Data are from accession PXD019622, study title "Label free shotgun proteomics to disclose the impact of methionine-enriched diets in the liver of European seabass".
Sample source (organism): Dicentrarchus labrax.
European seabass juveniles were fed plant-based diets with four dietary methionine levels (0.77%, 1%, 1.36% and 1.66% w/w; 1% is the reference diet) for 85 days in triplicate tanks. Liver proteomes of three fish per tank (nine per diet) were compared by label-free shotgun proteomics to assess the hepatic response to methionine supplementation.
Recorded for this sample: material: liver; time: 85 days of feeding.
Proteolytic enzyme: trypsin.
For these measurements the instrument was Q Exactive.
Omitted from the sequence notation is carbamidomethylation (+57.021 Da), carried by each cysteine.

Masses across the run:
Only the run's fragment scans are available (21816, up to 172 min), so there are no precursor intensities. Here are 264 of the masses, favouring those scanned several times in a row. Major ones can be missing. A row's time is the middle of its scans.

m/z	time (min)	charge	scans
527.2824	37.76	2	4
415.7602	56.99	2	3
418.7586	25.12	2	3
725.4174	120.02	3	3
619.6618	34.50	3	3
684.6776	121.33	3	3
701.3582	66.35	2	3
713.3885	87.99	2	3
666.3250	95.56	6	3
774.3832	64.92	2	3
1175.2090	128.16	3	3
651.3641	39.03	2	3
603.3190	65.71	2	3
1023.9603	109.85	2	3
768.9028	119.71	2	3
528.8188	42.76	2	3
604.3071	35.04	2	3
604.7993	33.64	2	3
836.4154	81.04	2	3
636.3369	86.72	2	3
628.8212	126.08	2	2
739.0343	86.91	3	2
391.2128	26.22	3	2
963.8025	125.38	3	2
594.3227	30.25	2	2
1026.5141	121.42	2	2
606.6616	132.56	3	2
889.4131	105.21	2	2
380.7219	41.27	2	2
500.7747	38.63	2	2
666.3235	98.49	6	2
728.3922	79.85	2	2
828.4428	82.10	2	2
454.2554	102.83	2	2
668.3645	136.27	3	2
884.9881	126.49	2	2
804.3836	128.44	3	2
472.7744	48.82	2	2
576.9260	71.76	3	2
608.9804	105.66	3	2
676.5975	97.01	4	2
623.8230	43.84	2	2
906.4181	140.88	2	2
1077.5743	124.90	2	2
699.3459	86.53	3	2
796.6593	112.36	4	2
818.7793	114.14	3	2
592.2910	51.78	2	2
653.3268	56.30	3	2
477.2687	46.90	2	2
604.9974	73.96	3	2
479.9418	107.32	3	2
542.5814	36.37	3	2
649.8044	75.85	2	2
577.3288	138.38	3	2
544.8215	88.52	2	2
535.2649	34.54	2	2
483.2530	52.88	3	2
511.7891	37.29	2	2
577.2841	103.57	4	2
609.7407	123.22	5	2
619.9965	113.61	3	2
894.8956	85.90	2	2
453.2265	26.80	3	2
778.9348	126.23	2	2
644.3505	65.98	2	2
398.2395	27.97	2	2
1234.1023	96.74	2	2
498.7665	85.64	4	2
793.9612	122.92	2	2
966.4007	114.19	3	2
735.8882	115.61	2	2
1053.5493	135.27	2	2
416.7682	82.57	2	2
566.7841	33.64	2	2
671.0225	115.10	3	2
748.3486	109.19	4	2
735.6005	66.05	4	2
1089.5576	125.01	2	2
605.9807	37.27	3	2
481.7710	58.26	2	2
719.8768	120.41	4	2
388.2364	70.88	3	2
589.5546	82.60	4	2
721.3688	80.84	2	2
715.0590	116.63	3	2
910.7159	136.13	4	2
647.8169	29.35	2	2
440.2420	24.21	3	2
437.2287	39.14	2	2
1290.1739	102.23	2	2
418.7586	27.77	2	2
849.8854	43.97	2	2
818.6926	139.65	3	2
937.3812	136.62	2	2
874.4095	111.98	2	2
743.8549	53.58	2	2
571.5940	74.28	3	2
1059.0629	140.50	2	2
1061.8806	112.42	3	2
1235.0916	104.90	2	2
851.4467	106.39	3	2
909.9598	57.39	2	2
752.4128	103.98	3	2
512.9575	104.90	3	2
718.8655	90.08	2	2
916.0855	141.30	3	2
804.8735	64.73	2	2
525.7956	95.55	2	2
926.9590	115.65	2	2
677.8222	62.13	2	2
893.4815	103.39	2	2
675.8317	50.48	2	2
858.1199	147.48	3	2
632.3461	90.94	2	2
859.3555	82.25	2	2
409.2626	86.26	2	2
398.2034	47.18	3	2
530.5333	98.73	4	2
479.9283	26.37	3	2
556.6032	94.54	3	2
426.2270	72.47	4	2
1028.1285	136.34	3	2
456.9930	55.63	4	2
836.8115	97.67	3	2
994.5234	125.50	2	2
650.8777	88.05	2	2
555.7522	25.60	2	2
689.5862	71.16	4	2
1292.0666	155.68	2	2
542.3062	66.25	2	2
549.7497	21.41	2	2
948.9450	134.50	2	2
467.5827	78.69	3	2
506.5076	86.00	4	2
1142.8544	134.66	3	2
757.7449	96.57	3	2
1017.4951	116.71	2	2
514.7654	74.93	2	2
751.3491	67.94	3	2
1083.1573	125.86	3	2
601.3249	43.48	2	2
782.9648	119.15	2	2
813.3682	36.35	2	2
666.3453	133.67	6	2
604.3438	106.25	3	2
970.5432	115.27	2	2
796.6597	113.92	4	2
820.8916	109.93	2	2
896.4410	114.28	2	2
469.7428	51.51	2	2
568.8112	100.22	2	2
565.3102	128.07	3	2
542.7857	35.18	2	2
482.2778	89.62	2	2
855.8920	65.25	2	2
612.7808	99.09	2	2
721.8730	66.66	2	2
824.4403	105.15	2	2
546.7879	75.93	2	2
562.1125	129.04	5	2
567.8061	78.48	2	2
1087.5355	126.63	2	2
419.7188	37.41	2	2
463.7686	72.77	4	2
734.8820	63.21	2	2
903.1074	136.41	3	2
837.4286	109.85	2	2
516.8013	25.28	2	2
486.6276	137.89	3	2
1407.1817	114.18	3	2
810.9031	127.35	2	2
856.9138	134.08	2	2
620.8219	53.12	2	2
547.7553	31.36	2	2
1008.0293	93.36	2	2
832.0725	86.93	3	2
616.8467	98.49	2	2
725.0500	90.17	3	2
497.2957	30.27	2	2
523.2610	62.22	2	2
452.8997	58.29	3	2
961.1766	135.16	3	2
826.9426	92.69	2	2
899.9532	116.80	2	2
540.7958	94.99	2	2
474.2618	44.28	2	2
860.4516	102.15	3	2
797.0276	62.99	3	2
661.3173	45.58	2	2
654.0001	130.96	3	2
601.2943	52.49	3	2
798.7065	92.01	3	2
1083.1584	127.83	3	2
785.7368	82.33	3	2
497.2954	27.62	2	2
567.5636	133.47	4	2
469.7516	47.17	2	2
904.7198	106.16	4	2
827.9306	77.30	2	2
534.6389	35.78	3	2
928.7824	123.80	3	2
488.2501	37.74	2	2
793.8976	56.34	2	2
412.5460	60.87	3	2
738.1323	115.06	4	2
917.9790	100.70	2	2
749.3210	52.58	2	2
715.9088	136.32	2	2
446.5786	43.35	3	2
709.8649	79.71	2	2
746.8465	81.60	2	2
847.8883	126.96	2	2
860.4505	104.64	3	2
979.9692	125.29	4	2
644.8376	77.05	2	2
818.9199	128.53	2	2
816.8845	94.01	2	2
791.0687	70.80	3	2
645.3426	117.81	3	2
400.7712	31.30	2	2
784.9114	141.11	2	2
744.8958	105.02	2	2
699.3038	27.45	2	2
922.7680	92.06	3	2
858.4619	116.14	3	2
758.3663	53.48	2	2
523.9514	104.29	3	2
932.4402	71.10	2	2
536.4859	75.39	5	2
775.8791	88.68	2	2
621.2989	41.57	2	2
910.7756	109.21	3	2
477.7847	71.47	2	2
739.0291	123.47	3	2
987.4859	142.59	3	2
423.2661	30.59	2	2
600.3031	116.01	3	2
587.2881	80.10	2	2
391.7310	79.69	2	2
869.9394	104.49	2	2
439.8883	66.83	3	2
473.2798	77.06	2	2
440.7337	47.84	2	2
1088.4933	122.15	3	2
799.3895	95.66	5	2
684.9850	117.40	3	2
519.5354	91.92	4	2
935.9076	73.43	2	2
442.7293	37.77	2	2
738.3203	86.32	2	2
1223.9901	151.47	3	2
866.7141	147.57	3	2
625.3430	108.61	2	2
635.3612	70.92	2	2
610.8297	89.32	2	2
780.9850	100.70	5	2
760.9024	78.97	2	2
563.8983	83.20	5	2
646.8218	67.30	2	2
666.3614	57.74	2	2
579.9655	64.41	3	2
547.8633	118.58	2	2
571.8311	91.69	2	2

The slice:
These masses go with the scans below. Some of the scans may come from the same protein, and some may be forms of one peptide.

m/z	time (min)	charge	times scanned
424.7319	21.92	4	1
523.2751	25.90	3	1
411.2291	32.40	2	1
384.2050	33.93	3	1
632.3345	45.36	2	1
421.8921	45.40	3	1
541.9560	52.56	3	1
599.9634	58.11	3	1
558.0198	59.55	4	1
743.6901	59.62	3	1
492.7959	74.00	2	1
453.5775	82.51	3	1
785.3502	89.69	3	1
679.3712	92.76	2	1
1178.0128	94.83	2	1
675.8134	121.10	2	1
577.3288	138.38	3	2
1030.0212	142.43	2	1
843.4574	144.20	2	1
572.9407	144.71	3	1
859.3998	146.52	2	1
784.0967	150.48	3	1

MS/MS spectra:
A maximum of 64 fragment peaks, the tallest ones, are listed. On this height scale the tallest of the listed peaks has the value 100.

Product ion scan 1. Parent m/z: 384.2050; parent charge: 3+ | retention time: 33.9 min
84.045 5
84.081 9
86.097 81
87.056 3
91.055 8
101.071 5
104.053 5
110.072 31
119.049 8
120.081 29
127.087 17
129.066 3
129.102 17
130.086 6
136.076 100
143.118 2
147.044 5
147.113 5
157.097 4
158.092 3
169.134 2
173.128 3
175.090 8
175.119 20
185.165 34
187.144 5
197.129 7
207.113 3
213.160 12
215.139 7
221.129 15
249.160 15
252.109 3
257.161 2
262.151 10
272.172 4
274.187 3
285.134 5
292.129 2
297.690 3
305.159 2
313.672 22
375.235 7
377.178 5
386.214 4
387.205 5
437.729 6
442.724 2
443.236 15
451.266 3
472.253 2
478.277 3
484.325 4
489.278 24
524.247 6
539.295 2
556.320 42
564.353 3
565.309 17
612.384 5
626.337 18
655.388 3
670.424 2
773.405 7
Interpretation: YLTFHNTVR
How sure: confident, 99%
Protein: HotDog ACOT-type domain-containing protein (acot9.1, A0A8C4EBN3)
Explained peaks: 86.097 (immonium L/I) | 87.056 (immonium N) | 110.072 (immonium H) | 120.081 (immonium F) | 136.076 (immonium Y) | 158.092 (y1-NH3) | 175.119 (y1) | 187.144 (int(LT-CO)) | 197.129 (int(LT-H2O)) | 215.139 (int(LT)) | 249.160 (a2) | 252.109 (int(HN)) | 257.161 (y2-NH3) | 274.187 (y2) | 285.134 (int(FH)) | 305.159 (y5-NH3++) | 313.672 (y5++) | 375.235 (y3) | 387.205 (y6++) | 437.729 (y7++) | 472.253 (y4-NH3) | 489.278 (y4) | 626.337 (y5) | 773.405 (y6)

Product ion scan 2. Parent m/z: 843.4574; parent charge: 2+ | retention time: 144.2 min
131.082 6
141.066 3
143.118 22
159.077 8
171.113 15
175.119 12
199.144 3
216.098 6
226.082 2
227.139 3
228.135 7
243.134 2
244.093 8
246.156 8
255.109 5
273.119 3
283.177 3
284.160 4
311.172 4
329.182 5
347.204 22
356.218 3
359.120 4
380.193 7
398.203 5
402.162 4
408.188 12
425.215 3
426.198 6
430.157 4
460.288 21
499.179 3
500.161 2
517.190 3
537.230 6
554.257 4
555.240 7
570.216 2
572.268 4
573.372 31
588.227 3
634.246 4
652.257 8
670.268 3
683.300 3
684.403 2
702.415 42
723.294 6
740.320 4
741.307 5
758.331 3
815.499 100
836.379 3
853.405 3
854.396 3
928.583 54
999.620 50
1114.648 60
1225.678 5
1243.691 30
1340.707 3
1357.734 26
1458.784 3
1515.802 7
Interpretation: GLGTNEDAILELLTAR
How sure: confident, 99%
Protein: Annexin (anxa5b, A0A8C4I3G3)
Explained peaks: 131.082 (int(GT-CO)) | 141.066 (int(GT-H2O)) | 143.118 (a2) | 159.077 (int(GT)) | 171.113 (b2) | 175.119 (y1) | 216.098 (int(TN)) | 226.082 (int(NE-H2O)) | 228.135 (b3) | 243.134 (int(LE)) | 244.093 (int(NE)) | 246.156 (y2) | 255.109 (int(GTN-H2O)) | 273.119 (int(GTN)) | 311.172 (b4-H2O) | 329.182 (b4) | 347.204 (y3) | 356.218 (int(ILE)) | 359.120 (int(NED)) | 402.162 (int(GTNE)) | 425.215 (b5-H2O) | 426.198 (b5-NH3) | 430.157 (int(NEDA)) | 460.288 (y4) | 554.257 (b6-H2O) | 555.240 (b6-NH3) | 572.268 (b6) | 573.372 (y5) | 670.268 (b7-NH3) | 684.403 (y6-H2O) | 702.415 (y6) | 740.320 (b8-H2O) | 741.307 (b8-NH3) | 758.331 (b8) | 815.499 (y7) | 853.405 (b9-H2O) | 854.396 (b9-NH3) | 928.583 (y8) | 999.620 (y9) | 1114.648 (y10) | 1225.678 (y11-H2O) | 1243.691 (y11) | 1340.707 (y12-NH3) | 1357.734 (y12) | 1458.784 (y13) | 1515.802 (y14)

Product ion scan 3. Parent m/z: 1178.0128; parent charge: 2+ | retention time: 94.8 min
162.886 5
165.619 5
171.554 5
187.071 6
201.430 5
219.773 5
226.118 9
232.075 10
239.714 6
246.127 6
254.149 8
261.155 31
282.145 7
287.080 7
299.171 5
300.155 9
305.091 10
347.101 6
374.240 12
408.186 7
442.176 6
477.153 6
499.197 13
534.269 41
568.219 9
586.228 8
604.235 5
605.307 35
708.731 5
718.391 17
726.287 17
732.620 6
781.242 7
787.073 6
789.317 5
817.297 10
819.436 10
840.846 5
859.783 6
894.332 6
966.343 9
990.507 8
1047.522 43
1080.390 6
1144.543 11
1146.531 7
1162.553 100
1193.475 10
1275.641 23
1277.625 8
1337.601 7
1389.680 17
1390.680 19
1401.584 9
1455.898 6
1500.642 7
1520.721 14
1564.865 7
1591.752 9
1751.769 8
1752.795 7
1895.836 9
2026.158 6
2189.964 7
Interpretation: EGICGSCAMNIN(deam)GGNTLACLNK
How sure: confident, 99%
Protein: Succinate dehydrogenase [ubiquinone] iron-sulfur subunit, mitochondrial (sdhb, A0A8C4EEV7)
Explained peaks: 187.071 (b2) | 232.075 (int(CA)) | 261.155 (y2) | 282.145 (b3-H2O) | 287.080 (int(CGS-H2O)) | 300.155 (b3) | 305.091 (int(CGS)) | 374.240 (y3) | 442.176 (b4-H2O) | 499.197 (b5-H2O) | 534.269 (y4) | 586.228 (b6-H2O) | 604.235 (b6) | 605.307 (y5) | 718.391 (y6) | 817.297 (b8-H2O) | 819.436 (y7) | 966.343 (b9) | 990.507 (y9) | 1047.522 (y10) | 1080.390 (b10) | 1144.543 (y11-H2O) | 1162.553 (y11) | 1193.475 (b11) | 1275.641 (y12) | 1389.680 (y13) | 1390.680 (y13 isotope) | 1520.721 (y14) | 1591.752 (y15) | 1751.769 (y16) | 1895.836 (y18)

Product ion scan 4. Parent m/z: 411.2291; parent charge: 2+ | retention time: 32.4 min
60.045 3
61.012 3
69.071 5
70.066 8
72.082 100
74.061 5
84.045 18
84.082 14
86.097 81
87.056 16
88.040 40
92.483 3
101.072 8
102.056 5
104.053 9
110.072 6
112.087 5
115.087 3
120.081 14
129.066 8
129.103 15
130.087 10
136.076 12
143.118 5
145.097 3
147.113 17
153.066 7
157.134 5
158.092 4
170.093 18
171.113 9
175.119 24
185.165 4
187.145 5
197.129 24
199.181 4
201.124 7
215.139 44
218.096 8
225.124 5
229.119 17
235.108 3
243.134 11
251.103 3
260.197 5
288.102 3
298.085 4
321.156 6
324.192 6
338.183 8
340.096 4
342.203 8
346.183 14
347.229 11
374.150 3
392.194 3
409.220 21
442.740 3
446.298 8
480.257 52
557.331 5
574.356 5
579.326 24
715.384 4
Interpretation: EIVAAYR
How sure: confident, 99%
Protein: Annexin (anxa5b, A0A8C4I3G3)
Explained peaks: 72.082 (immonium V) | 84.045 (immonium E-H2O) | 86.097 (immonium L/I) | 102.056 (a1) | 112.087 (immonium R-NH3) | 136.076 (immonium Y) | 143.118 (int(VA-CO)) | 158.092 (y1-NH3) | 171.113 (int(VA)) | 175.119 (y1) | 215.139 (a2) | 225.124 (b2-H2O) | 235.108 (int(AY)) | 243.134 (b2) | 321.156 (y2-NH3) | 324.192 (b3-H2O) | 338.183 (y2) | 342.203 (b3) | 392.194 (y3-NH3) | 409.220 (y3) | 480.257 (y4) | 579.326 (y5)

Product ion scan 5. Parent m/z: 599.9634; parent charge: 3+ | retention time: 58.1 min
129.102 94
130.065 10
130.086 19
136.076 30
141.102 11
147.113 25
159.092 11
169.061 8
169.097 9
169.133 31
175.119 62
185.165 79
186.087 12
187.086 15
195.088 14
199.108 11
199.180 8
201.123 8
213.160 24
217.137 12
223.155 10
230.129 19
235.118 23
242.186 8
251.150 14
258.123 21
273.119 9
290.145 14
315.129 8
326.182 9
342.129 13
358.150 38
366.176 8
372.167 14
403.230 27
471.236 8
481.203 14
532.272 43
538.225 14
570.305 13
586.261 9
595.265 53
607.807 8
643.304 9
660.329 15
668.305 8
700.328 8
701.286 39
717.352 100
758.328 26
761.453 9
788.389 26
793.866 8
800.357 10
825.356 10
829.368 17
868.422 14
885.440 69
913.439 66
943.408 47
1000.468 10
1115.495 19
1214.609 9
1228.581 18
Interpretation: IVYGHLDDPAGQEIDR
How sure: confident, 99%
Protein: Aconitate hydratase, mitochondrial (LOC127356333, A0A8C4EGM9)
Explained peaks: 136.076 (immonium Y) | 141.102 (int(PA-CO)) | 169.097 (int(PA)) | 175.119 (y1) | 185.165 (a2) | 186.087 (int(GQ)) | 195.088 (int(GH)) | 213.160 (b2) | 223.155 (int(HL-CO)) | 251.150 (int(HL)) | 258.123 (y4-NH3++) | 273.119 (y2-NH3) | 290.145 (y2) | 315.129 (int(GQE)) | 358.150 (int(YGH)) | 366.176 (int(HLD)) | 403.230 (y3) | 471.236 (int(YGHL)) | 481.203 (int(HLDD)) | 532.272 (y4) | 570.305 (b5) | 643.304 (y5-NH3) | 660.329 (y5) | 700.328 (y6-NH3) | 717.352 (y6) | 788.389 (y7) | 868.422 (y8-NH3) | 885.440 (y8) | 913.439 (b8) | 1000.468 (y9) | 1115.495 (y10) | 1228.581 (y11)
Likely interfering peptide: AWNAYPYCR, 2+, precursor 600.77. Ions: 372.167 (b3) | 595.265 (y4) | 758.328 (y5) | 829.368 (y6) | 943.408 (y7)

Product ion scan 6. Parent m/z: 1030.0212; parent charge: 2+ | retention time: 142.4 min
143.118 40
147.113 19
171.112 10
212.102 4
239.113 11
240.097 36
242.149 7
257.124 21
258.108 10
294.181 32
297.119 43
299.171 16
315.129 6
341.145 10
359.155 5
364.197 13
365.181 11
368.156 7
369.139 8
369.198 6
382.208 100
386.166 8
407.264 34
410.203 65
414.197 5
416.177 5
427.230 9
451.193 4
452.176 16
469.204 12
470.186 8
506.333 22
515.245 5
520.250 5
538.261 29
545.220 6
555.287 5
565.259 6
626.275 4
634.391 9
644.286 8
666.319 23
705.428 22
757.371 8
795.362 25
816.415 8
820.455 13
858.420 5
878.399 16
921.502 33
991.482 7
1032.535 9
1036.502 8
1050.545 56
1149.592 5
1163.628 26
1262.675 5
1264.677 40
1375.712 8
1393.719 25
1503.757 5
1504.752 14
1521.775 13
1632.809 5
Interpretation: (pyro)-QQGIQQETIETDAQVLFK
How sure: confident, 99%
Protein: Annexin (anxa5b, A0A8C4I3G3)
Explained peaks: 143.118 (int(GI-CO)) | 147.113 (y1) | 171.112 (int(GI)) | 212.102 (a2) | 240.097 (b2) | 242.149 (int(IQ)) | 257.124 (int(QQ)) | 258.108 (int(QE)) | 294.181 (y2) | 297.119 (b3) | 299.171 (int(QGI)) | 315.129 (int(DAQ)) | 341.145 (int(QET-H2O)) | 359.155 (int(QET)) | 368.156 (int(QQE-H2O)) | 382.208 (a4) | 386.166 (int(QQE)) | 407.264 (y3) | 410.203 (b4) | 414.197 (int(DAQV)) | 416.177 (int(TDAQ)) | 427.230 (int(QGIQ)) | 506.333 (y4) | 520.250 (b5-H2O) | 538.261 (b5) | 634.391 (y5) | 666.319 (b6) | 705.428 (y6) | 795.362 (b7) | 816.415 (y14-H2O++) | 820.455 (y7) | 878.399 (b8-H2O) | 921.502 (y8) | 991.482 (b9-H2O) | 1032.535 (y9-H2O) | 1050.545 (y9) | 1163.628 (y10) | 1264.677 (y11) | 1375.712 (y12-H2O) | 1393.719 (y12) | 1503.757 (y13-H2O) | 1504.752 (y13-NH3) | 1521.775 (y13) | 1632.809 (y14-NH3)

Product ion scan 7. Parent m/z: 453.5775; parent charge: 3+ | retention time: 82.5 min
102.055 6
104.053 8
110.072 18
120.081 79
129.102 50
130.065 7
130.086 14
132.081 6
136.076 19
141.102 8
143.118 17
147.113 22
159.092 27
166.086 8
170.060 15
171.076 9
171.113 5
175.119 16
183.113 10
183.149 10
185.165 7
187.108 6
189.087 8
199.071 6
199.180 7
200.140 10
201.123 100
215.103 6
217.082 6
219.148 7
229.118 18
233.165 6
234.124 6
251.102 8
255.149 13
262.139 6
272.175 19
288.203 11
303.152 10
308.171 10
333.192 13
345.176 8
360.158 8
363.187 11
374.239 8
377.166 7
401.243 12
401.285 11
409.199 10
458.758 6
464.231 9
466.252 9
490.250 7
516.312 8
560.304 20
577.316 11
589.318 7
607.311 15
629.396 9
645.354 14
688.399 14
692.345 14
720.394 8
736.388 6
Interpretation: DLVDN(deam)LKGELGGK
How sure: confident, 98%
Protein: Annexin (anxa5b, A0A8C4I3G3)
Explained peaks: 102.055 (immonium E) | 129.102 (y1-H2O) | 130.086 (y1-NH3) | 147.113 (y1) | 187.108 (y2-NH3) | 201.123 (a2) | 229.118 (b2) | 374.239 (y4) | 401.243 (y8++) | 458.758 (y9++) | 560.304 (y6) | 688.399 (y7)

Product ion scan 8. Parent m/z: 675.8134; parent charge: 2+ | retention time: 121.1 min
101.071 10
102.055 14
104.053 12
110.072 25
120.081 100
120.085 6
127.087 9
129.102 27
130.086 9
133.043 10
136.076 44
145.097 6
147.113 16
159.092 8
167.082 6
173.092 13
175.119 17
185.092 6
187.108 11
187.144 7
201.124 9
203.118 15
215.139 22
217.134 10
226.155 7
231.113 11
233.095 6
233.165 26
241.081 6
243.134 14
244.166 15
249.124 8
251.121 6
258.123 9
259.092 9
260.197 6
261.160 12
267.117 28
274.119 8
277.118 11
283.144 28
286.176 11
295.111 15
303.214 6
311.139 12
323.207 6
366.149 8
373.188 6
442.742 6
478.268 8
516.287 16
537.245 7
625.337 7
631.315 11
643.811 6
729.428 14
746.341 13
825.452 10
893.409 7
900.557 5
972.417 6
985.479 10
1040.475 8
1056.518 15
Interpretation: M(ox)FACSLFSMIK
How sure: confident, 99%
Protein: Annexin (anxa5b, A0A8C4I3G3)
Explained peaks: 104.053 (immonium M) | 120.081 (immonium F) | 129.102 (y1-H2O) | 130.086 (y1-NH3) | 133.043 (immonium C(cam)) | 147.113 (y1) | 231.113 (b2-CH4SO) | 260.197 (y2) | 267.117 (a2) | 295.111 (b2) | 366.149 (b3) | 478.268 (y4) | 625.337 (y5) | 825.452 (y7) | 985.479 (y8) | 1056.518 (y9)

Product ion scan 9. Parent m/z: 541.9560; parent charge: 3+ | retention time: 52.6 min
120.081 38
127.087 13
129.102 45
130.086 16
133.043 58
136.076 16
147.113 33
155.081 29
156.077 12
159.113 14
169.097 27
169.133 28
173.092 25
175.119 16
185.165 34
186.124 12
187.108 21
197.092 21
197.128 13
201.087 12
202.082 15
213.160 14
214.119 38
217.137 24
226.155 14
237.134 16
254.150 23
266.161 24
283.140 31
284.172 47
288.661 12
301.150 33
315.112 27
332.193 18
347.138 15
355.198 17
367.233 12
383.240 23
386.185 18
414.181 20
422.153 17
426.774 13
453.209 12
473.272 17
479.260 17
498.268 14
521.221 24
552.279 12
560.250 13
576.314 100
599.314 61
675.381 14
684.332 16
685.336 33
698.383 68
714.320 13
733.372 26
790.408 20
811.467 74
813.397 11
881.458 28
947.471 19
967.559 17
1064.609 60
Interpretation: VNSVCPGVIVTDVHK
How sure: confident, 99%
Protein: Ketoreductase domain-containing protein (zgc:101858, A0A8C4EWN6)
Explained peaks: 129.102 (y1-H2O) | 130.086 (y1-NH3) | 133.043 (immonium C(cam)) | 147.113 (y1) | 186.124 (a2) | 197.092 (b2-NH3) | 214.119 (b2) | 254.150 (int(PGV)) | 266.161 (y2-H2O) | 283.140 (b3-H2O) | 284.172 (y2) | 301.150 (b3) | 315.112 (int(CPG)) | 347.138 (int(SVC)) | 367.233 (int(PGVI)) | 383.240 (y3) | 414.181 (int(VCPG)) | 453.209 (int(TDVH)) | 498.268 (y4) | 560.250 (b5) | 599.314 (y5) | 698.383 (y6) | 714.320 (b7) | 811.467 (y7) | 813.397 (b8) | 967.559 (y9) | 1064.609 (y10)

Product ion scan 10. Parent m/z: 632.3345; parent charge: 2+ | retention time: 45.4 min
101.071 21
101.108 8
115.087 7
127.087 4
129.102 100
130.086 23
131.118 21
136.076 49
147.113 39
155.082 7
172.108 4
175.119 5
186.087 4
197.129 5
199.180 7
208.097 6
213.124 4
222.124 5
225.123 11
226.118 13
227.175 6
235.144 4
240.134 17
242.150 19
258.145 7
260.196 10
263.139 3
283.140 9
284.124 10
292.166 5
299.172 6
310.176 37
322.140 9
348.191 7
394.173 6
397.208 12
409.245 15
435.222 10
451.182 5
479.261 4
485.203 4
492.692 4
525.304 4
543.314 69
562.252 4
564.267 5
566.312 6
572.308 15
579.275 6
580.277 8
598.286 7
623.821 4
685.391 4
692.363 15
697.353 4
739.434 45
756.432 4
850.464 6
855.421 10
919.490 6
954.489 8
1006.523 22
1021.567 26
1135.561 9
Interpretation: KESYAIYVYK
How sure: confident, 99%
Protein: Histone H2B (A0A8P4GPI9)
Explained peaks: 101.108 (a1) | 129.102 (y1-H2O) | 130.086 (y1-NH3) | 136.076 (immonium Y) | 147.113 (y1) | 240.134 (b2-H2O) | 258.145 (b2) | 292.166 (y2-H2O) | 310.176 (y2) | 322.140 (int(SYA)) | 348.191 (int(YAI)) | 409.245 (y3) | 435.222 (int(SYAI)) | 451.182 (int(ESYA)) | 562.252 (b5-NH3) | 572.308 (y4) | 579.275 (b5) | 623.821 (precursor-NH3++) | 685.391 (y5) | 692.363 (b6) | 756.432 (y6) | 855.421 (b7) | 919.490 (y7) | 954.489 (b8) | 1006.523 (y8) | 1135.561 (y9)

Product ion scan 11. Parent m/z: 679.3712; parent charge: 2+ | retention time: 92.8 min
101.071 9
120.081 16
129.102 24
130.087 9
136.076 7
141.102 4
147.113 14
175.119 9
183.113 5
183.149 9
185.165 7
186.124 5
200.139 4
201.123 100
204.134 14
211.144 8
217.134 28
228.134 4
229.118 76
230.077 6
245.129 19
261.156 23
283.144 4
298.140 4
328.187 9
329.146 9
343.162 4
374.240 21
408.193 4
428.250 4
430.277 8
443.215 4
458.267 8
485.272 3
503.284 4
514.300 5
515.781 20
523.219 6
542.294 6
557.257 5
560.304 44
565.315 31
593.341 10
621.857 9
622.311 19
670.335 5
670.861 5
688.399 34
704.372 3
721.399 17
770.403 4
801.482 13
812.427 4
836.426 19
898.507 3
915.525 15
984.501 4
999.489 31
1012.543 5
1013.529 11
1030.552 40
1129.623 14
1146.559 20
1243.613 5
Compared with scan 7, the neutral mass is about 0.98 Da lighter. The peaks in common include that scan's b2, y1, y4, y6 and y7. Shifted by that mass, divided by the ion's charge: scan 7's y9++ to 458.267.
Interpretation: DLVDNLKGELGGK
How sure: confident, 99%
Protein: Annexin (anxa5b, A0A8C4I3G3)
Explained peaks: 129.102 (y1-H2O) | 130.087 (y1-NH3) | 147.113 (y1) | 186.124 (y2-H2O) | 200.139 (int(NL-CO)) | 201.123 (a2) | 204.134 (y2) | 228.134 (int(NL)) | 229.118 (b2) | 230.077 (int(DN)) | 261.156 (y3) | 328.187 (b3) | 329.146 (int(VDN)) | 343.162 (int(DNL)) | 374.240 (y4) | 428.250 (int(LKGE)) | 443.215 (b4) | 458.267 (y9++) | 485.272 (y5-H2O) | 503.284 (y5) | 515.781 (y10++) | 542.294 (y6-H2O) | 557.257 (b5) | 560.304 (y6) | 565.315 (y11++) | 621.857 (y12++) | 670.335 (b6) | 670.861 (precursor-NH3++) | 688.399 (y7) | 801.482 (y8) | 898.507 (y9-NH3) | 915.525 (y9) | 984.501 (b9) | 1012.543 (y10-H2O) | 1013.529 (y10-NH3) | 1030.552 (y10) | 1129.623 (y11)

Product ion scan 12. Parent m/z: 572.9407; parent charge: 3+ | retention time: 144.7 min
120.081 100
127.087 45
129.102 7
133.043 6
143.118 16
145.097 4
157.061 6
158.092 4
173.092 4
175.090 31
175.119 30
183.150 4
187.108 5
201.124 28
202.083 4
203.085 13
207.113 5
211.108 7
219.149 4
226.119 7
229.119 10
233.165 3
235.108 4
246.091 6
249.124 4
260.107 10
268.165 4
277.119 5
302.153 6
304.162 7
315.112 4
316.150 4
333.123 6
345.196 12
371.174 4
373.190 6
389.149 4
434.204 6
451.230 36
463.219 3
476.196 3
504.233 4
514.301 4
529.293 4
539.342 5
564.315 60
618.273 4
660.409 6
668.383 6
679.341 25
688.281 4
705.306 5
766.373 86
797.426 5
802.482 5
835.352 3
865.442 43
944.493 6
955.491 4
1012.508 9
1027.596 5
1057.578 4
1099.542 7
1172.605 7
Interpretation: AMGIMNSFVSDIFER
How sure: confident, 99%
Protein: Histone H2B (A0A8P4GPI9)
Explained peaks: 120.081 (immonium F) | 158.092 (y1-NH3) | 175.090 (a2) | 175.119 (y1) | 187.108 (int(VS)) | 201.124 (int(DI-CO)) | 202.083 (int(NS)) | 203.085 (b2) | 207.113 (int(SF-CO)) | 226.119 (y3++) | 229.119 (int(DI)) | 235.108 (int(SF)) | 246.091 (int(MN)) | 249.124 (int(FE-CO)) | 260.107 (b3) | 277.119 (int(FE)) | 302.153 (int(MGI)) | 304.162 (y2) | 315.112 (int(MNS-H2O)) | 316.150 (int(SDI)) | 333.123 (int(MNS)) | 345.196 (a4) | 373.190 (b4) | 434.204 (y3-NH3) | 451.230 (y3) | 463.219 (int(SDIF)) | 504.233 (b5) | 564.315 (y4) | 618.273 (b6) | 679.341 (y5) | 688.281 (b7-NH3) | 705.306 (b7) | 766.373 (y6) | 835.352 (b8-NH3) | 865.442 (y7) | 1012.508 (y8) | 1099.542 (y9)

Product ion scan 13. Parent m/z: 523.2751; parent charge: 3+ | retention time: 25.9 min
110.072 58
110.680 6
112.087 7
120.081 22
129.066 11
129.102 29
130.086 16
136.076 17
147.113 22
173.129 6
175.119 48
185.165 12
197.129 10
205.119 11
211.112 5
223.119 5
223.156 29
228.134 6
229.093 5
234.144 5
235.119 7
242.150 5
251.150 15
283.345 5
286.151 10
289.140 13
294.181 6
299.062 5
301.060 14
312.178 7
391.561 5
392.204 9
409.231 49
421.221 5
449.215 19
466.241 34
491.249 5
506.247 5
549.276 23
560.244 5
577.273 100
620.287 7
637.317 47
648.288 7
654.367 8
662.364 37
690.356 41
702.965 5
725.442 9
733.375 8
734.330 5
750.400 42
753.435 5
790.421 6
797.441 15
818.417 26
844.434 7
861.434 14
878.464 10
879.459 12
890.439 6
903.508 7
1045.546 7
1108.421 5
Interpretation: REYQIQLNNPHR
How sure: confident, 99%
Protein: NADH dehydrogenase [ubiquinone] 1 beta subcomplex subunit 4 (A0A8P4GJ16)
Explained peaks: 110.072 (immonium H) | 112.087 (immonium R-NH3) | 136.076 (immonium Y) | 175.119 (y1) | 205.119 (y3++) | 228.134 (int(LN)) | 229.093 (int(NN)) | 235.119 (int(PH)) | 242.150 (int(QI)) | 286.151 (b2) | 289.140 (b4++) | 312.178 (y2) | 392.204 (y3-NH3) | 409.231 (y3) | 421.221 (a3) | 449.215 (b3) | 506.247 (y4-NH3) | 549.276 (a4) | 560.244 (b4-NH3) | 577.273 (b4) | 620.287 (y5-NH3) | 637.317 (y5) | 662.364 (a5) | 690.356 (b5) | 733.375 (y6-NH3) | 750.400 (y6) | 790.421 (a6) | 818.417 (b6) | 861.434 (y7-NH3) | 878.464 (y7) | 1045.546 (b8)

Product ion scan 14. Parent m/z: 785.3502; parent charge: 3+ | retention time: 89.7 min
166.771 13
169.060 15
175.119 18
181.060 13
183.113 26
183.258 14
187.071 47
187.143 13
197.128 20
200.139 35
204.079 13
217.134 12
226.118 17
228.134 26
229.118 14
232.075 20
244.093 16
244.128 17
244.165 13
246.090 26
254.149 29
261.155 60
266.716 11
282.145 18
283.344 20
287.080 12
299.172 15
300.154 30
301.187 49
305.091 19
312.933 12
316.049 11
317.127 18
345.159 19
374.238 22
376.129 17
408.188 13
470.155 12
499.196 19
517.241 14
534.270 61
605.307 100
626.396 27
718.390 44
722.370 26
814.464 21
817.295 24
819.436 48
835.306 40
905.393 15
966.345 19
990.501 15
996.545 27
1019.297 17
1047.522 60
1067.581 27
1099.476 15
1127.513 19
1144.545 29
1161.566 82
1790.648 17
Compared with scan 3, this peptide measures about 0.98 Da lighter. Recurring here: that scan's y2, y3, y4, y5, y6, y7, y9 and y10. Shifted by that mass: that scan's y11 to 1161.566.
Interpretation: EGICGSCAMNINGGNTLACLNK
How sure: confident, 99%
Protein: Succinate dehydrogenase [ubiquinone] iron-sulfur subunit, mitochondrial (sdhb, A0A8C4EEV7)
Explained peaks: 169.060 (b2-H2O) | 187.071 (b2) | 200.139 (int(NI-CO)) | 204.079 (int(CA-CO)) | 228.134 (int(NI)) | 232.075 (int(CA)) | 244.128 (y2-NH3) | 246.090 (int(MN)) | 261.155 (y2) | 282.145 (b3-H2O) | 287.080 (int(CGS-H2O)) | 300.154 (b3) | 305.091 (int(CGS)) | 317.127 (int(AMN)) | 345.159 (int(LAC)) | 374.238 (y3) | 376.129 (int(GSCA)) | 499.196 (b5-H2O) | 517.241 (y4-NH3) | 534.270 (y4) | 605.307 (y5) | 718.390 (y6) | 817.295 (b8-H2O) | 819.436 (y7) | 835.306 (b8) | 966.345 (b9) | 990.501 (y9) | 1047.522 (y10) | 1144.545 (y11-NH3) | 1161.566 (y11)

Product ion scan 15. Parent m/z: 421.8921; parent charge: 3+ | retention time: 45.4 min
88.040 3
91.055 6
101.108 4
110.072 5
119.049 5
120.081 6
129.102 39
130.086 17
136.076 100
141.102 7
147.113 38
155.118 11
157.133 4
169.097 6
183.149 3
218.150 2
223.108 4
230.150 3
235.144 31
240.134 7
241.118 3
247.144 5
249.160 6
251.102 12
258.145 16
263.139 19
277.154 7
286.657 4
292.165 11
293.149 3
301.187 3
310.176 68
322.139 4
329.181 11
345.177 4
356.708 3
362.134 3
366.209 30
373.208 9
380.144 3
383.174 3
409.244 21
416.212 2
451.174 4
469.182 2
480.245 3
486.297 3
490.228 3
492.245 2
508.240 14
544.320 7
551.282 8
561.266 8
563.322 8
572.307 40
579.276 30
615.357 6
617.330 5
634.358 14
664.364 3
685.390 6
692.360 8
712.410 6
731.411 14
The same neutral mass as scan 10, at another charge and at about the same time. Shared peaks include scan 10's b2, b5, b6, y1, y2, y3, y4 and y5.
Interpretation: KESYAIYVYK
How sure: confident, 99%
Protein: Histone H2B (A0A8P4GPI9)
Explained peaks: 101.108 (a1) | 129.102 (y1-H2O) | 130.086 (y1-NH3) | 136.076 (immonium Y) | 147.113 (y1) | 223.108 (int(SY-CO)) | 230.150 (a2) | 235.144 (int(YV-CO)) | 240.134 (b2-H2O) | 241.118 (b2-NH3) | 249.160 (int(IY-CO)) | 251.102 (int(SY)) | 258.145 (b2) | 263.139 (int(YV)) | 277.154 (int(IY)) | 286.657 (y4++) | 292.165 (y2-H2O) | 293.149 (y2-NH3) | 310.176 (y2) | 322.139 (int(SYA)) | 345.177 (b3) | 362.134 (int(ESY-H2O)) | 380.144 (int(ESY)) | 409.244 (y3) | 416.212 (precursor-NH3+++) | 480.245 (a4) | 490.228 (b4-H2O) | 508.240 (b4) | 551.282 (a5) | 561.266 (b5-H2O) | 572.307 (y4) | 579.276 (b5) | 664.364 (a6) | 685.390 (y5) | 692.360 (b6)

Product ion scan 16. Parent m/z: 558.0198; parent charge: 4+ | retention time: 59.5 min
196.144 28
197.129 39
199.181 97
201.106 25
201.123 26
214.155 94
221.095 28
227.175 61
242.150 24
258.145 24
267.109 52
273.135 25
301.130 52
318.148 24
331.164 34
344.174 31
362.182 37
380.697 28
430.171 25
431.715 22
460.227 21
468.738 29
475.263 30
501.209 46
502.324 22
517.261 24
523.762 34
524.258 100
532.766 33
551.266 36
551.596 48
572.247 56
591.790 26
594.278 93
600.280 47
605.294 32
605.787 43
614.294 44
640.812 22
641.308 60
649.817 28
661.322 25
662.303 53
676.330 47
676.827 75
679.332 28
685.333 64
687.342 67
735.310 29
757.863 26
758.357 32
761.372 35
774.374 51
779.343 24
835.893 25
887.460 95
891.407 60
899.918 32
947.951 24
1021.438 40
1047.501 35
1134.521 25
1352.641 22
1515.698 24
Interpretation: QIYHHVTGQYAAYHELPMA
How sure: confident, 99%
Protein: Deoxyribose-phosphate aldolase (A0A8P4KMP5)
Explained peaks: 201.123 (int(VT)) | 214.155 (a2) | 221.095 (y2) | 242.150 (b2) | 258.145 (int(VTG)) | 267.109 (int(HE)) | 273.135 (int(YH-CO)) | 301.130 (int(YH)) | 318.148 (y3) | 331.164 (b5-H2O++) | 380.697 (b6-H2O++) | 430.171 (int(YHE)) | 431.715 (b7-NH3++) | 460.227 (b8-NH3++) | 468.738 (b8++) | 501.209 (int(AYHE)) | 523.762 (b9-H2O++) | 524.258 (b4-H2O) | 532.766 (b9++) | 600.280 (b15+++) | 605.294 (b10-H2O++) | 605.787 (b10-NH3++) | 614.294 (b10++) | 640.812 (b11-H2O++) | 641.308 (b11-NH3++) | 649.817 (b11++) | 661.322 (b5-H2O) | 662.303 (b5-NH3) | 676.330 (b12-H2O++) | 676.827 (b12-NH3++) | 679.332 (b5) | 685.333 (b12++) | 757.863 (b13-H2O++) | 758.357 (b13-NH3++) | 761.372 (b6-NH3) | 891.407 (b15-NH3++) | 899.918 (b15++) | 947.951 (b16-NH3++) | 1047.501 (b9-NH3) | 1352.641 (b12-NH3) | 1515.698 (b13-NH3)
Likely interfering peptide: LIISPDGGVSR, 2+, precursor 557.32. Ions: 227.175 (b2) | 475.263 (y5) | 687.342 (y7) | 774.374 (y8) | 887.460 (y9)

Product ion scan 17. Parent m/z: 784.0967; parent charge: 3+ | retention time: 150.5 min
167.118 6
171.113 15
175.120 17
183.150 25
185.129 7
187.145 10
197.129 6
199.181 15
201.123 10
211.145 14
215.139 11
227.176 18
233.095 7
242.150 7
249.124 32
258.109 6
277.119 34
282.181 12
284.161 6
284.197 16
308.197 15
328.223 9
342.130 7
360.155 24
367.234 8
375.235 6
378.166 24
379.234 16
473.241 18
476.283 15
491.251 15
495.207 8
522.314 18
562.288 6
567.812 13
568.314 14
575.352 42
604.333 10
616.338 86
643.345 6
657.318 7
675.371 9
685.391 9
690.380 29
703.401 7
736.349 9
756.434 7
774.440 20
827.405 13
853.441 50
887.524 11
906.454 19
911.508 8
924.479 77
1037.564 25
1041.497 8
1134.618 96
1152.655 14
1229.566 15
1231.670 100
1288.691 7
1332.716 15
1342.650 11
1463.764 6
Interpretation: FETLIVALMTPPIAYDVTSLR
How sure: confident, 99%
Protein: Annexin (anxa5b, A0A8C4I3G3)
Explained peaks: 171.113 (int(VA)) | 175.120 (y1) | 183.150 (int(PI-CO)) | 185.129 (int(AL)) | 187.145 (int(TL-CO)) | 197.129 (int(TL-H2O)) | 199.181 (int(LI-CO)) | 201.123 (int(VT)) | 211.145 (int(PI)) | 215.139 (int(TL)) | 227.176 (int(LI)) | 233.095 (int(MT)) | 249.124 (a2) | 277.119 (b2) | 282.181 (int(PIA)) | 284.197 (int(IVA)) | 308.197 (int(PPI)) | 328.223 (int(TLI)) | 360.155 (b3-H2O) | 375.235 (y3) | 378.166 (b3) | 379.234 (int(PPIA)) | 473.241 (b4-H2O) | 476.283 (y4) | 491.251 (b4) | 567.812 (y10++) | 568.314 (y10++ isotope) | 575.352 (y5) | 604.333 (b5) | 616.338 (y11++) | 685.391 (b6-H2O) | 690.380 (y6) | 703.401 (b6) | 756.434 (b7-H2O) | 774.440 (b7) | 853.441 (y7) | 887.524 (b8) | 924.479 (y8) | 1037.564 (y9) | 1134.618 (y10) | 1231.670 (y11) | 1332.716 (y12) | 1463.764 (y13)

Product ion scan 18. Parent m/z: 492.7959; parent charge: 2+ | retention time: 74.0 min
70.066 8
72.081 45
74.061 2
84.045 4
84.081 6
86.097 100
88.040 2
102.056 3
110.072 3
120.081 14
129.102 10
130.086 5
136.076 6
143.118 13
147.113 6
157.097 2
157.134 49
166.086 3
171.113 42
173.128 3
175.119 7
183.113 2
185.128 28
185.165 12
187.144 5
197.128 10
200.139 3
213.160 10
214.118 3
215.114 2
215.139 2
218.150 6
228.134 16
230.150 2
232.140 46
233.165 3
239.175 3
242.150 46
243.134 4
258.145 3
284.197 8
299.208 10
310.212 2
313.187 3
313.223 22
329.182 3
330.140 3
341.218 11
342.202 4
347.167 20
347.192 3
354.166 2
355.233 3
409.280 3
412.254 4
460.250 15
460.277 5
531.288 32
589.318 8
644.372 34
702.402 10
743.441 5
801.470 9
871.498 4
Interpretation: LGAVLALN(deam)GR
How sure: confident, 99%
Protein: Ketoreductase domain-containing protein (zgc:101858, A0A8C4EWN6)
Explained peaks: 72.081 (immonium V) | 86.097 (immonium L/I) | 143.118 (a2) | 157.134 (int(LA-CO)) | 171.113 (b2) | 175.119 (y1) | 185.128 (int(LA)) | 185.165 (int(VL-CO)) | 213.160 (int(VL)) | 215.114 (y2-NH3) | 228.134 (int(GAV)) | 232.140 (y2) | 242.150 (b3) | 284.197 (int(AVL)) | 313.223 (a4) | 330.140 (y3-NH3) | 341.218 (b4) | 347.167 (y3) | 355.233 (int(AVLA)) | 460.250 (y4) | 531.288 (y5) | 644.372 (y6) | 743.441 (y7) | 871.498 (y9)

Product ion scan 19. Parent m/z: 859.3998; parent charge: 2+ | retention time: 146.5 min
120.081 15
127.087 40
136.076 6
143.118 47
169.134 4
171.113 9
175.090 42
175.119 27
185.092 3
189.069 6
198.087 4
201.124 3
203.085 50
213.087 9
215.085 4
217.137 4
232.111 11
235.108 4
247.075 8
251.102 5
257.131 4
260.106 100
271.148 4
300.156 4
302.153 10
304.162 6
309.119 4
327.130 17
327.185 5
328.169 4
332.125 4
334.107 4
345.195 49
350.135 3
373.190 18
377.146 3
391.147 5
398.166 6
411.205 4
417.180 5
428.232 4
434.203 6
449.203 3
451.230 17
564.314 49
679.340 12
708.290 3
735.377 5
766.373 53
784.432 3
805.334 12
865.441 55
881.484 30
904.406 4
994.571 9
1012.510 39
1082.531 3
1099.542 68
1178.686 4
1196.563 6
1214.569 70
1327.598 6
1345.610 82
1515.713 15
Compared with scan 12, this peptide measures about 0.98 Da heavier. The peaks in common include scan 12's y2, y3, y4, y5, y6, y7, y8 and y9.
Interpretation: AMGIMN(deam)SFVSDIFER
How sure: confident, 99%
Protein: Histone H2B (A0A8P4GPI9)
Explained peaks: 120.081 (immonium F) | 143.118 (int(GI-CO)) | 171.113 (int(GI)) | 175.090 (a2) | 175.119 (y1) | 189.069 (int(MG)) | 203.085 (b2) | 232.111 (a3) | 235.108 (int(SF)) | 247.075 (int(MN(deam))) | 260.106 (b3) | 302.153 (int(MGI)) | 304.162 (y2) | 332.125 (int(N(deam)SF-H2O)) | 334.107 (int(MN(deam)S)) | 345.195 (a4) | 350.135 (int(N(deam)SF)) | 373.190 (b4) | 417.180 (int(GIMN(deam))) | 434.203 (y3-NH3) | 449.203 (int(N(deam)SFV)) | 451.230 (y3) | 564.314 (y4) | 679.340 (y5) | 766.373 (y6) | 865.441 (y7) | 1012.510 (y8) | 1099.542 (y9) | 1196.563 (y10-H2O) | 1214.569 (y10) | 1327.598 (y11-H2O) | 1345.610 (y11) | 1515.713 (y13)

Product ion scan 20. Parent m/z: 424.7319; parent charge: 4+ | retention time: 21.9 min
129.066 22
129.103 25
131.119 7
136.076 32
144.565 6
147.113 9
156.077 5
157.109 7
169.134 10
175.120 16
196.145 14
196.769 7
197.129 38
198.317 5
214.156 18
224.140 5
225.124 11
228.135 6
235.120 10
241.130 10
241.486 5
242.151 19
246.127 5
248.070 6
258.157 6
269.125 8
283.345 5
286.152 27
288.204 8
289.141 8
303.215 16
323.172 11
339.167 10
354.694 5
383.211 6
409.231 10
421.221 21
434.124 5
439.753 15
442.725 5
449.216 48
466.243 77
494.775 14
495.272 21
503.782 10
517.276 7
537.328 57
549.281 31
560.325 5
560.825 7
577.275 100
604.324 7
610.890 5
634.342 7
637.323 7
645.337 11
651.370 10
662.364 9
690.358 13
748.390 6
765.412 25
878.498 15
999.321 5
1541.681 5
Relative to scan 13, the neutral mass is about 128.10 Da heavier. Recurring here: scan 13's b2, b3, b4, b4++ and b5. Shifted by that mass: that scan's y1 to 303.215 (y2 here), y3 to 537.328 (y4 here), y5 to 765.412 (y6 here), y6 to 878.498 (y7 here).
Interpretation: REYQIQLNNPHRK
How sure: confident, 99%
Protein: NADH dehydrogenase [ubiquinone] 1 beta subcomplex subunit 4 (A0A8P4GJ16)
Explained peaks: 129.103 (y1-H2O) | 136.076 (immonium Y) | 147.113 (y1) | 214.156 (int(QI-CO)) | 228.135 (int(LN)) | 235.120 (int(PH)) | 242.151 (int(QI)) | 258.157 (a2) | 269.125 (b2-NH3) | 286.152 (b2) | 289.141 (b4++) | 303.215 (y2) | 383.211 (y6++) | 421.221 (a3) | 439.753 (y7++) | 449.216 (b3) | 495.272 (y8-NH3++) | 503.782 (y8++) | 517.276 (b12+++) | 537.328 (y4) | 549.281 (a4) | 560.325 (y9++) | 577.275 (b4) | 634.342 (y5-NH3) | 651.370 (y5) | 662.364 (a5) | 690.358 (b5) | 748.390 (y6-NH3) | 765.412 (y6) | 878.498 (y7)

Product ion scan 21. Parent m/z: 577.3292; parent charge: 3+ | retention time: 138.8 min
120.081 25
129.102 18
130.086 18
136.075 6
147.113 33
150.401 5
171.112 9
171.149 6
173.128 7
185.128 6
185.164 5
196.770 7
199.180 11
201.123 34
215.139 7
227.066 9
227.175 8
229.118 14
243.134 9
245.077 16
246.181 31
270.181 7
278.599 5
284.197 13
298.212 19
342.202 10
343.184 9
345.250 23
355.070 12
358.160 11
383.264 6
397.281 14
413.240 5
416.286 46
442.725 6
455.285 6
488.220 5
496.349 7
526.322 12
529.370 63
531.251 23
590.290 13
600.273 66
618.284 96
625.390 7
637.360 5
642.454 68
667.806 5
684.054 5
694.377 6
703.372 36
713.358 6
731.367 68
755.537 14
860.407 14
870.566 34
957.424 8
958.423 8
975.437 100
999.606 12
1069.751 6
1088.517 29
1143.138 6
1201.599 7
Interpretation: RETSGSLEDLLLAVVK
How sure: confident, 99%
Protein: Annexin (anxa5b, A0A8C4I3G3)
Explained peaks: 129.102 (y1-H2O) | 130.086 (y1-NH3) | 147.113 (y1) | 171.112 (int(AV)) | 173.128 (y3++) | 185.128 (int(LA)) | 199.180 (int(LL-CO)) | 201.123 (int(SL)) | 215.139 (int(LE-CO)) | 227.066 (int(ED-H2O)) | 227.175 (int(LL)) | 229.118 (int(DL)) | 243.134 (int(LE)) | 245.077 (int(ED)) | 246.181 (y2) | 270.181 (int(AVV)) | 284.197 (int(LAV)) | 298.212 (int(LLA)) | 342.202 (int(DLL)) | 345.250 (y3) | 358.160 (int(LED)) | 383.264 (int(LAVV)) | 397.281 (int(LLAV)) | 416.286 (y4) | 455.285 (int(DLLL)) | 488.220 (b9++) | 529.370 (y5) | 531.251 (b5) | 590.290 (a6) | 600.273 (b6-H2O) | 618.284 (b6) | 642.454 (y6) | 703.372 (a7) | 713.358 (b7-H2O) | 731.367 (b7) | 755.537 (y7) | 860.407 (b8) | 870.566 (y8) | 957.424 (b9-H2O) | 958.423 (b9-H2O isotope) | 975.437 (b9) | 999.606 (y9) | 1088.517 (b10) | 1201.599 (b11)

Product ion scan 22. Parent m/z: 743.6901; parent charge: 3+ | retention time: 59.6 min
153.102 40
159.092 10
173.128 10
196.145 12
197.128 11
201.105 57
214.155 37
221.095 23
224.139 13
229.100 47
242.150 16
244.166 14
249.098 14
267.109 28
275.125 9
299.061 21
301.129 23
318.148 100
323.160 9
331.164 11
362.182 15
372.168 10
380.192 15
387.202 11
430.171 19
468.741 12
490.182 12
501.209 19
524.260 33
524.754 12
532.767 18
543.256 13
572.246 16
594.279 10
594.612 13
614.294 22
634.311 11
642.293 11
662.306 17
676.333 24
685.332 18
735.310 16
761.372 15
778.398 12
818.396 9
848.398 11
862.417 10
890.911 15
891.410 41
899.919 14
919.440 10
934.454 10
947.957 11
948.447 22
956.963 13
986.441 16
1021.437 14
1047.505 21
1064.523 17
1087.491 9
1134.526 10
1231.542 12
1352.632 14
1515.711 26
The same neutral mass as scan 16, at another charge and at about the same time. The peaks in common include that scan's b2, b8++, b9++, b10++, b12++, b15++, y2 and y3.
Interpretation: QIYHHVTGQYAAYHELPMA
How sure: confident, 99%
Protein: Deoxyribose-phosphate aldolase (A0A8P4KMP5)
Explained peaks: 201.105 (int(PM-CO)) | 214.155 (a2) | 221.095 (y2) | 224.139 (b2-H2O) | 229.100 (int(PM)) | 242.150 (b2) | 249.098 (int(HE-H2O)) | 267.109 (int(HE)) | 275.125 (int(HH)) | 301.129 (int(YH)) | 318.148 (y3) | 331.164 (b5-H2O++) | 362.182 (int(HEL-H2O)) | 372.168 (int(AYH)) | 380.192 (int(HEL)) | 387.202 (b3-H2O) | 430.171 (int(YHE)) | 468.741 (b8++) | 501.209 (int(AYHE)) | 524.260 (b4-H2O) | 532.767 (b9++) | 543.256 (int(YHEL)) | 614.294 (b10++) | 662.306 (b5-NH3) | 676.333 (b12-H2O++) | 685.332 (b12++) | 761.372 (b6-NH3) | 778.398 (b6) | 862.417 (b7-NH3) | 890.911 (b15-H2O++) | 891.410 (b15-NH3++) | 899.919 (b15++) | 919.440 (b8-NH3) | 1047.505 (b9-NH3) | 1064.523 (b9) | 1352.632 (b12-NH3) | 1515.711 (b13-NH3)

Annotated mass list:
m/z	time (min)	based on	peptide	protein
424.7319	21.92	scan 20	REYQIQLNNPHRK	NADH dehydrogenase [ubiquinone] 1 beta subcomplex subunit 4 (A0A8P4GJ16)
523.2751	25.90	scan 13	REYQIQLNNPHR	NADH dehydrogenase [ubiquinone] 1 beta subcomplex subunit 4 (A0A8P4GJ16)
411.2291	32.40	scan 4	EIVAAYR	anxa5b
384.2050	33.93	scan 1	YLTFHNTVR	acot9.1
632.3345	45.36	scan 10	KESYAIYVYK	Histone H2B (A0A8P4GPI9)
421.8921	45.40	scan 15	KESYAIYVYK	Histone H2B (A0A8P4GPI9)
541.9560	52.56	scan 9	VNSVCPGVIVTDVHK	Ketoreductase domain-containing protein (A0A8C4EWN6)
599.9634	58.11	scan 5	IVYGHLDDPAGQEIDR	Aconitate hydratase, mitochondrial (A0A8C4EGM9)
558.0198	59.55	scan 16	QIYHHVTGQYAAYHELPMA	Deoxyribose-phosphate aldolase (A0A8P4KMP5)
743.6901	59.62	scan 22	QIYHHVTGQYAAYHELPMA	Deoxyribose-phosphate aldolase (A0A8P4KMP5)
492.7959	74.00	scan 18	LGAVLALN(deam)GR	Ketoreductase domain-containing protein (A0A8C4EWN6)
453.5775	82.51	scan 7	DLVDN(deam)LKGELGGK	anxa5b
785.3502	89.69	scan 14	EGICGSCAMNINGGNTLACLNK	sdhb
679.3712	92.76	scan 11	DLVDNLKGELGGK	anxa5b
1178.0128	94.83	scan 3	EGICGSCAMNIN(deam)GGNTLACLNK	sdhb
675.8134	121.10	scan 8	M(ox)FACSLFSMIK	anxa5b
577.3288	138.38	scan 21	RETSGSLEDLLLAVVK	anxa5b
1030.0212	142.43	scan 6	(pyro)-QQGIQQETIETDAQVLFK	anxa5b
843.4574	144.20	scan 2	GLGTNEDAILELLTAR	anxa5b
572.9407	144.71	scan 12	AMGIMNSFVSDIFER	Histone H2B (A0A8P4GPI9)
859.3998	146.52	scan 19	AMGIMN(deam)SFVSDIFER	Histone H2B (A0A8P4GPI9)
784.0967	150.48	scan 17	FETLIVALMTPPIAYDVTSLR	anxa5b

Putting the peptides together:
- Scans 2, 4, 6, 7, 8, 11, 17 and 21: 7 peptides of Annexin (anxa5b, A0A8C4I3G3). These scans cover residues 28-43, 62-95, 122-128, 160-177, 223-238 and 287-297 of its 317 residues.
- Scans 9 and 18: 2 peptides of Ketoreductase domain-containing protein (zgc:101858, A0A8C4EWN6). These scans cover residues 37-46 and 188-202 of its 265 residues.
- Scans 10, 12, 15 and 19: 2 peptides of Histone H2B (A0A8P4GPI9). These scans cover residues 60-69 and 84-98 of its 246 residues.
- Scans 13 and 20: 2 peptides of NADH dehydrogenase [ubiquinone] 1 beta subcomplex subunit 4 (A0A8P4GJ16). These scans cover residues 85-97 of its 168 residues.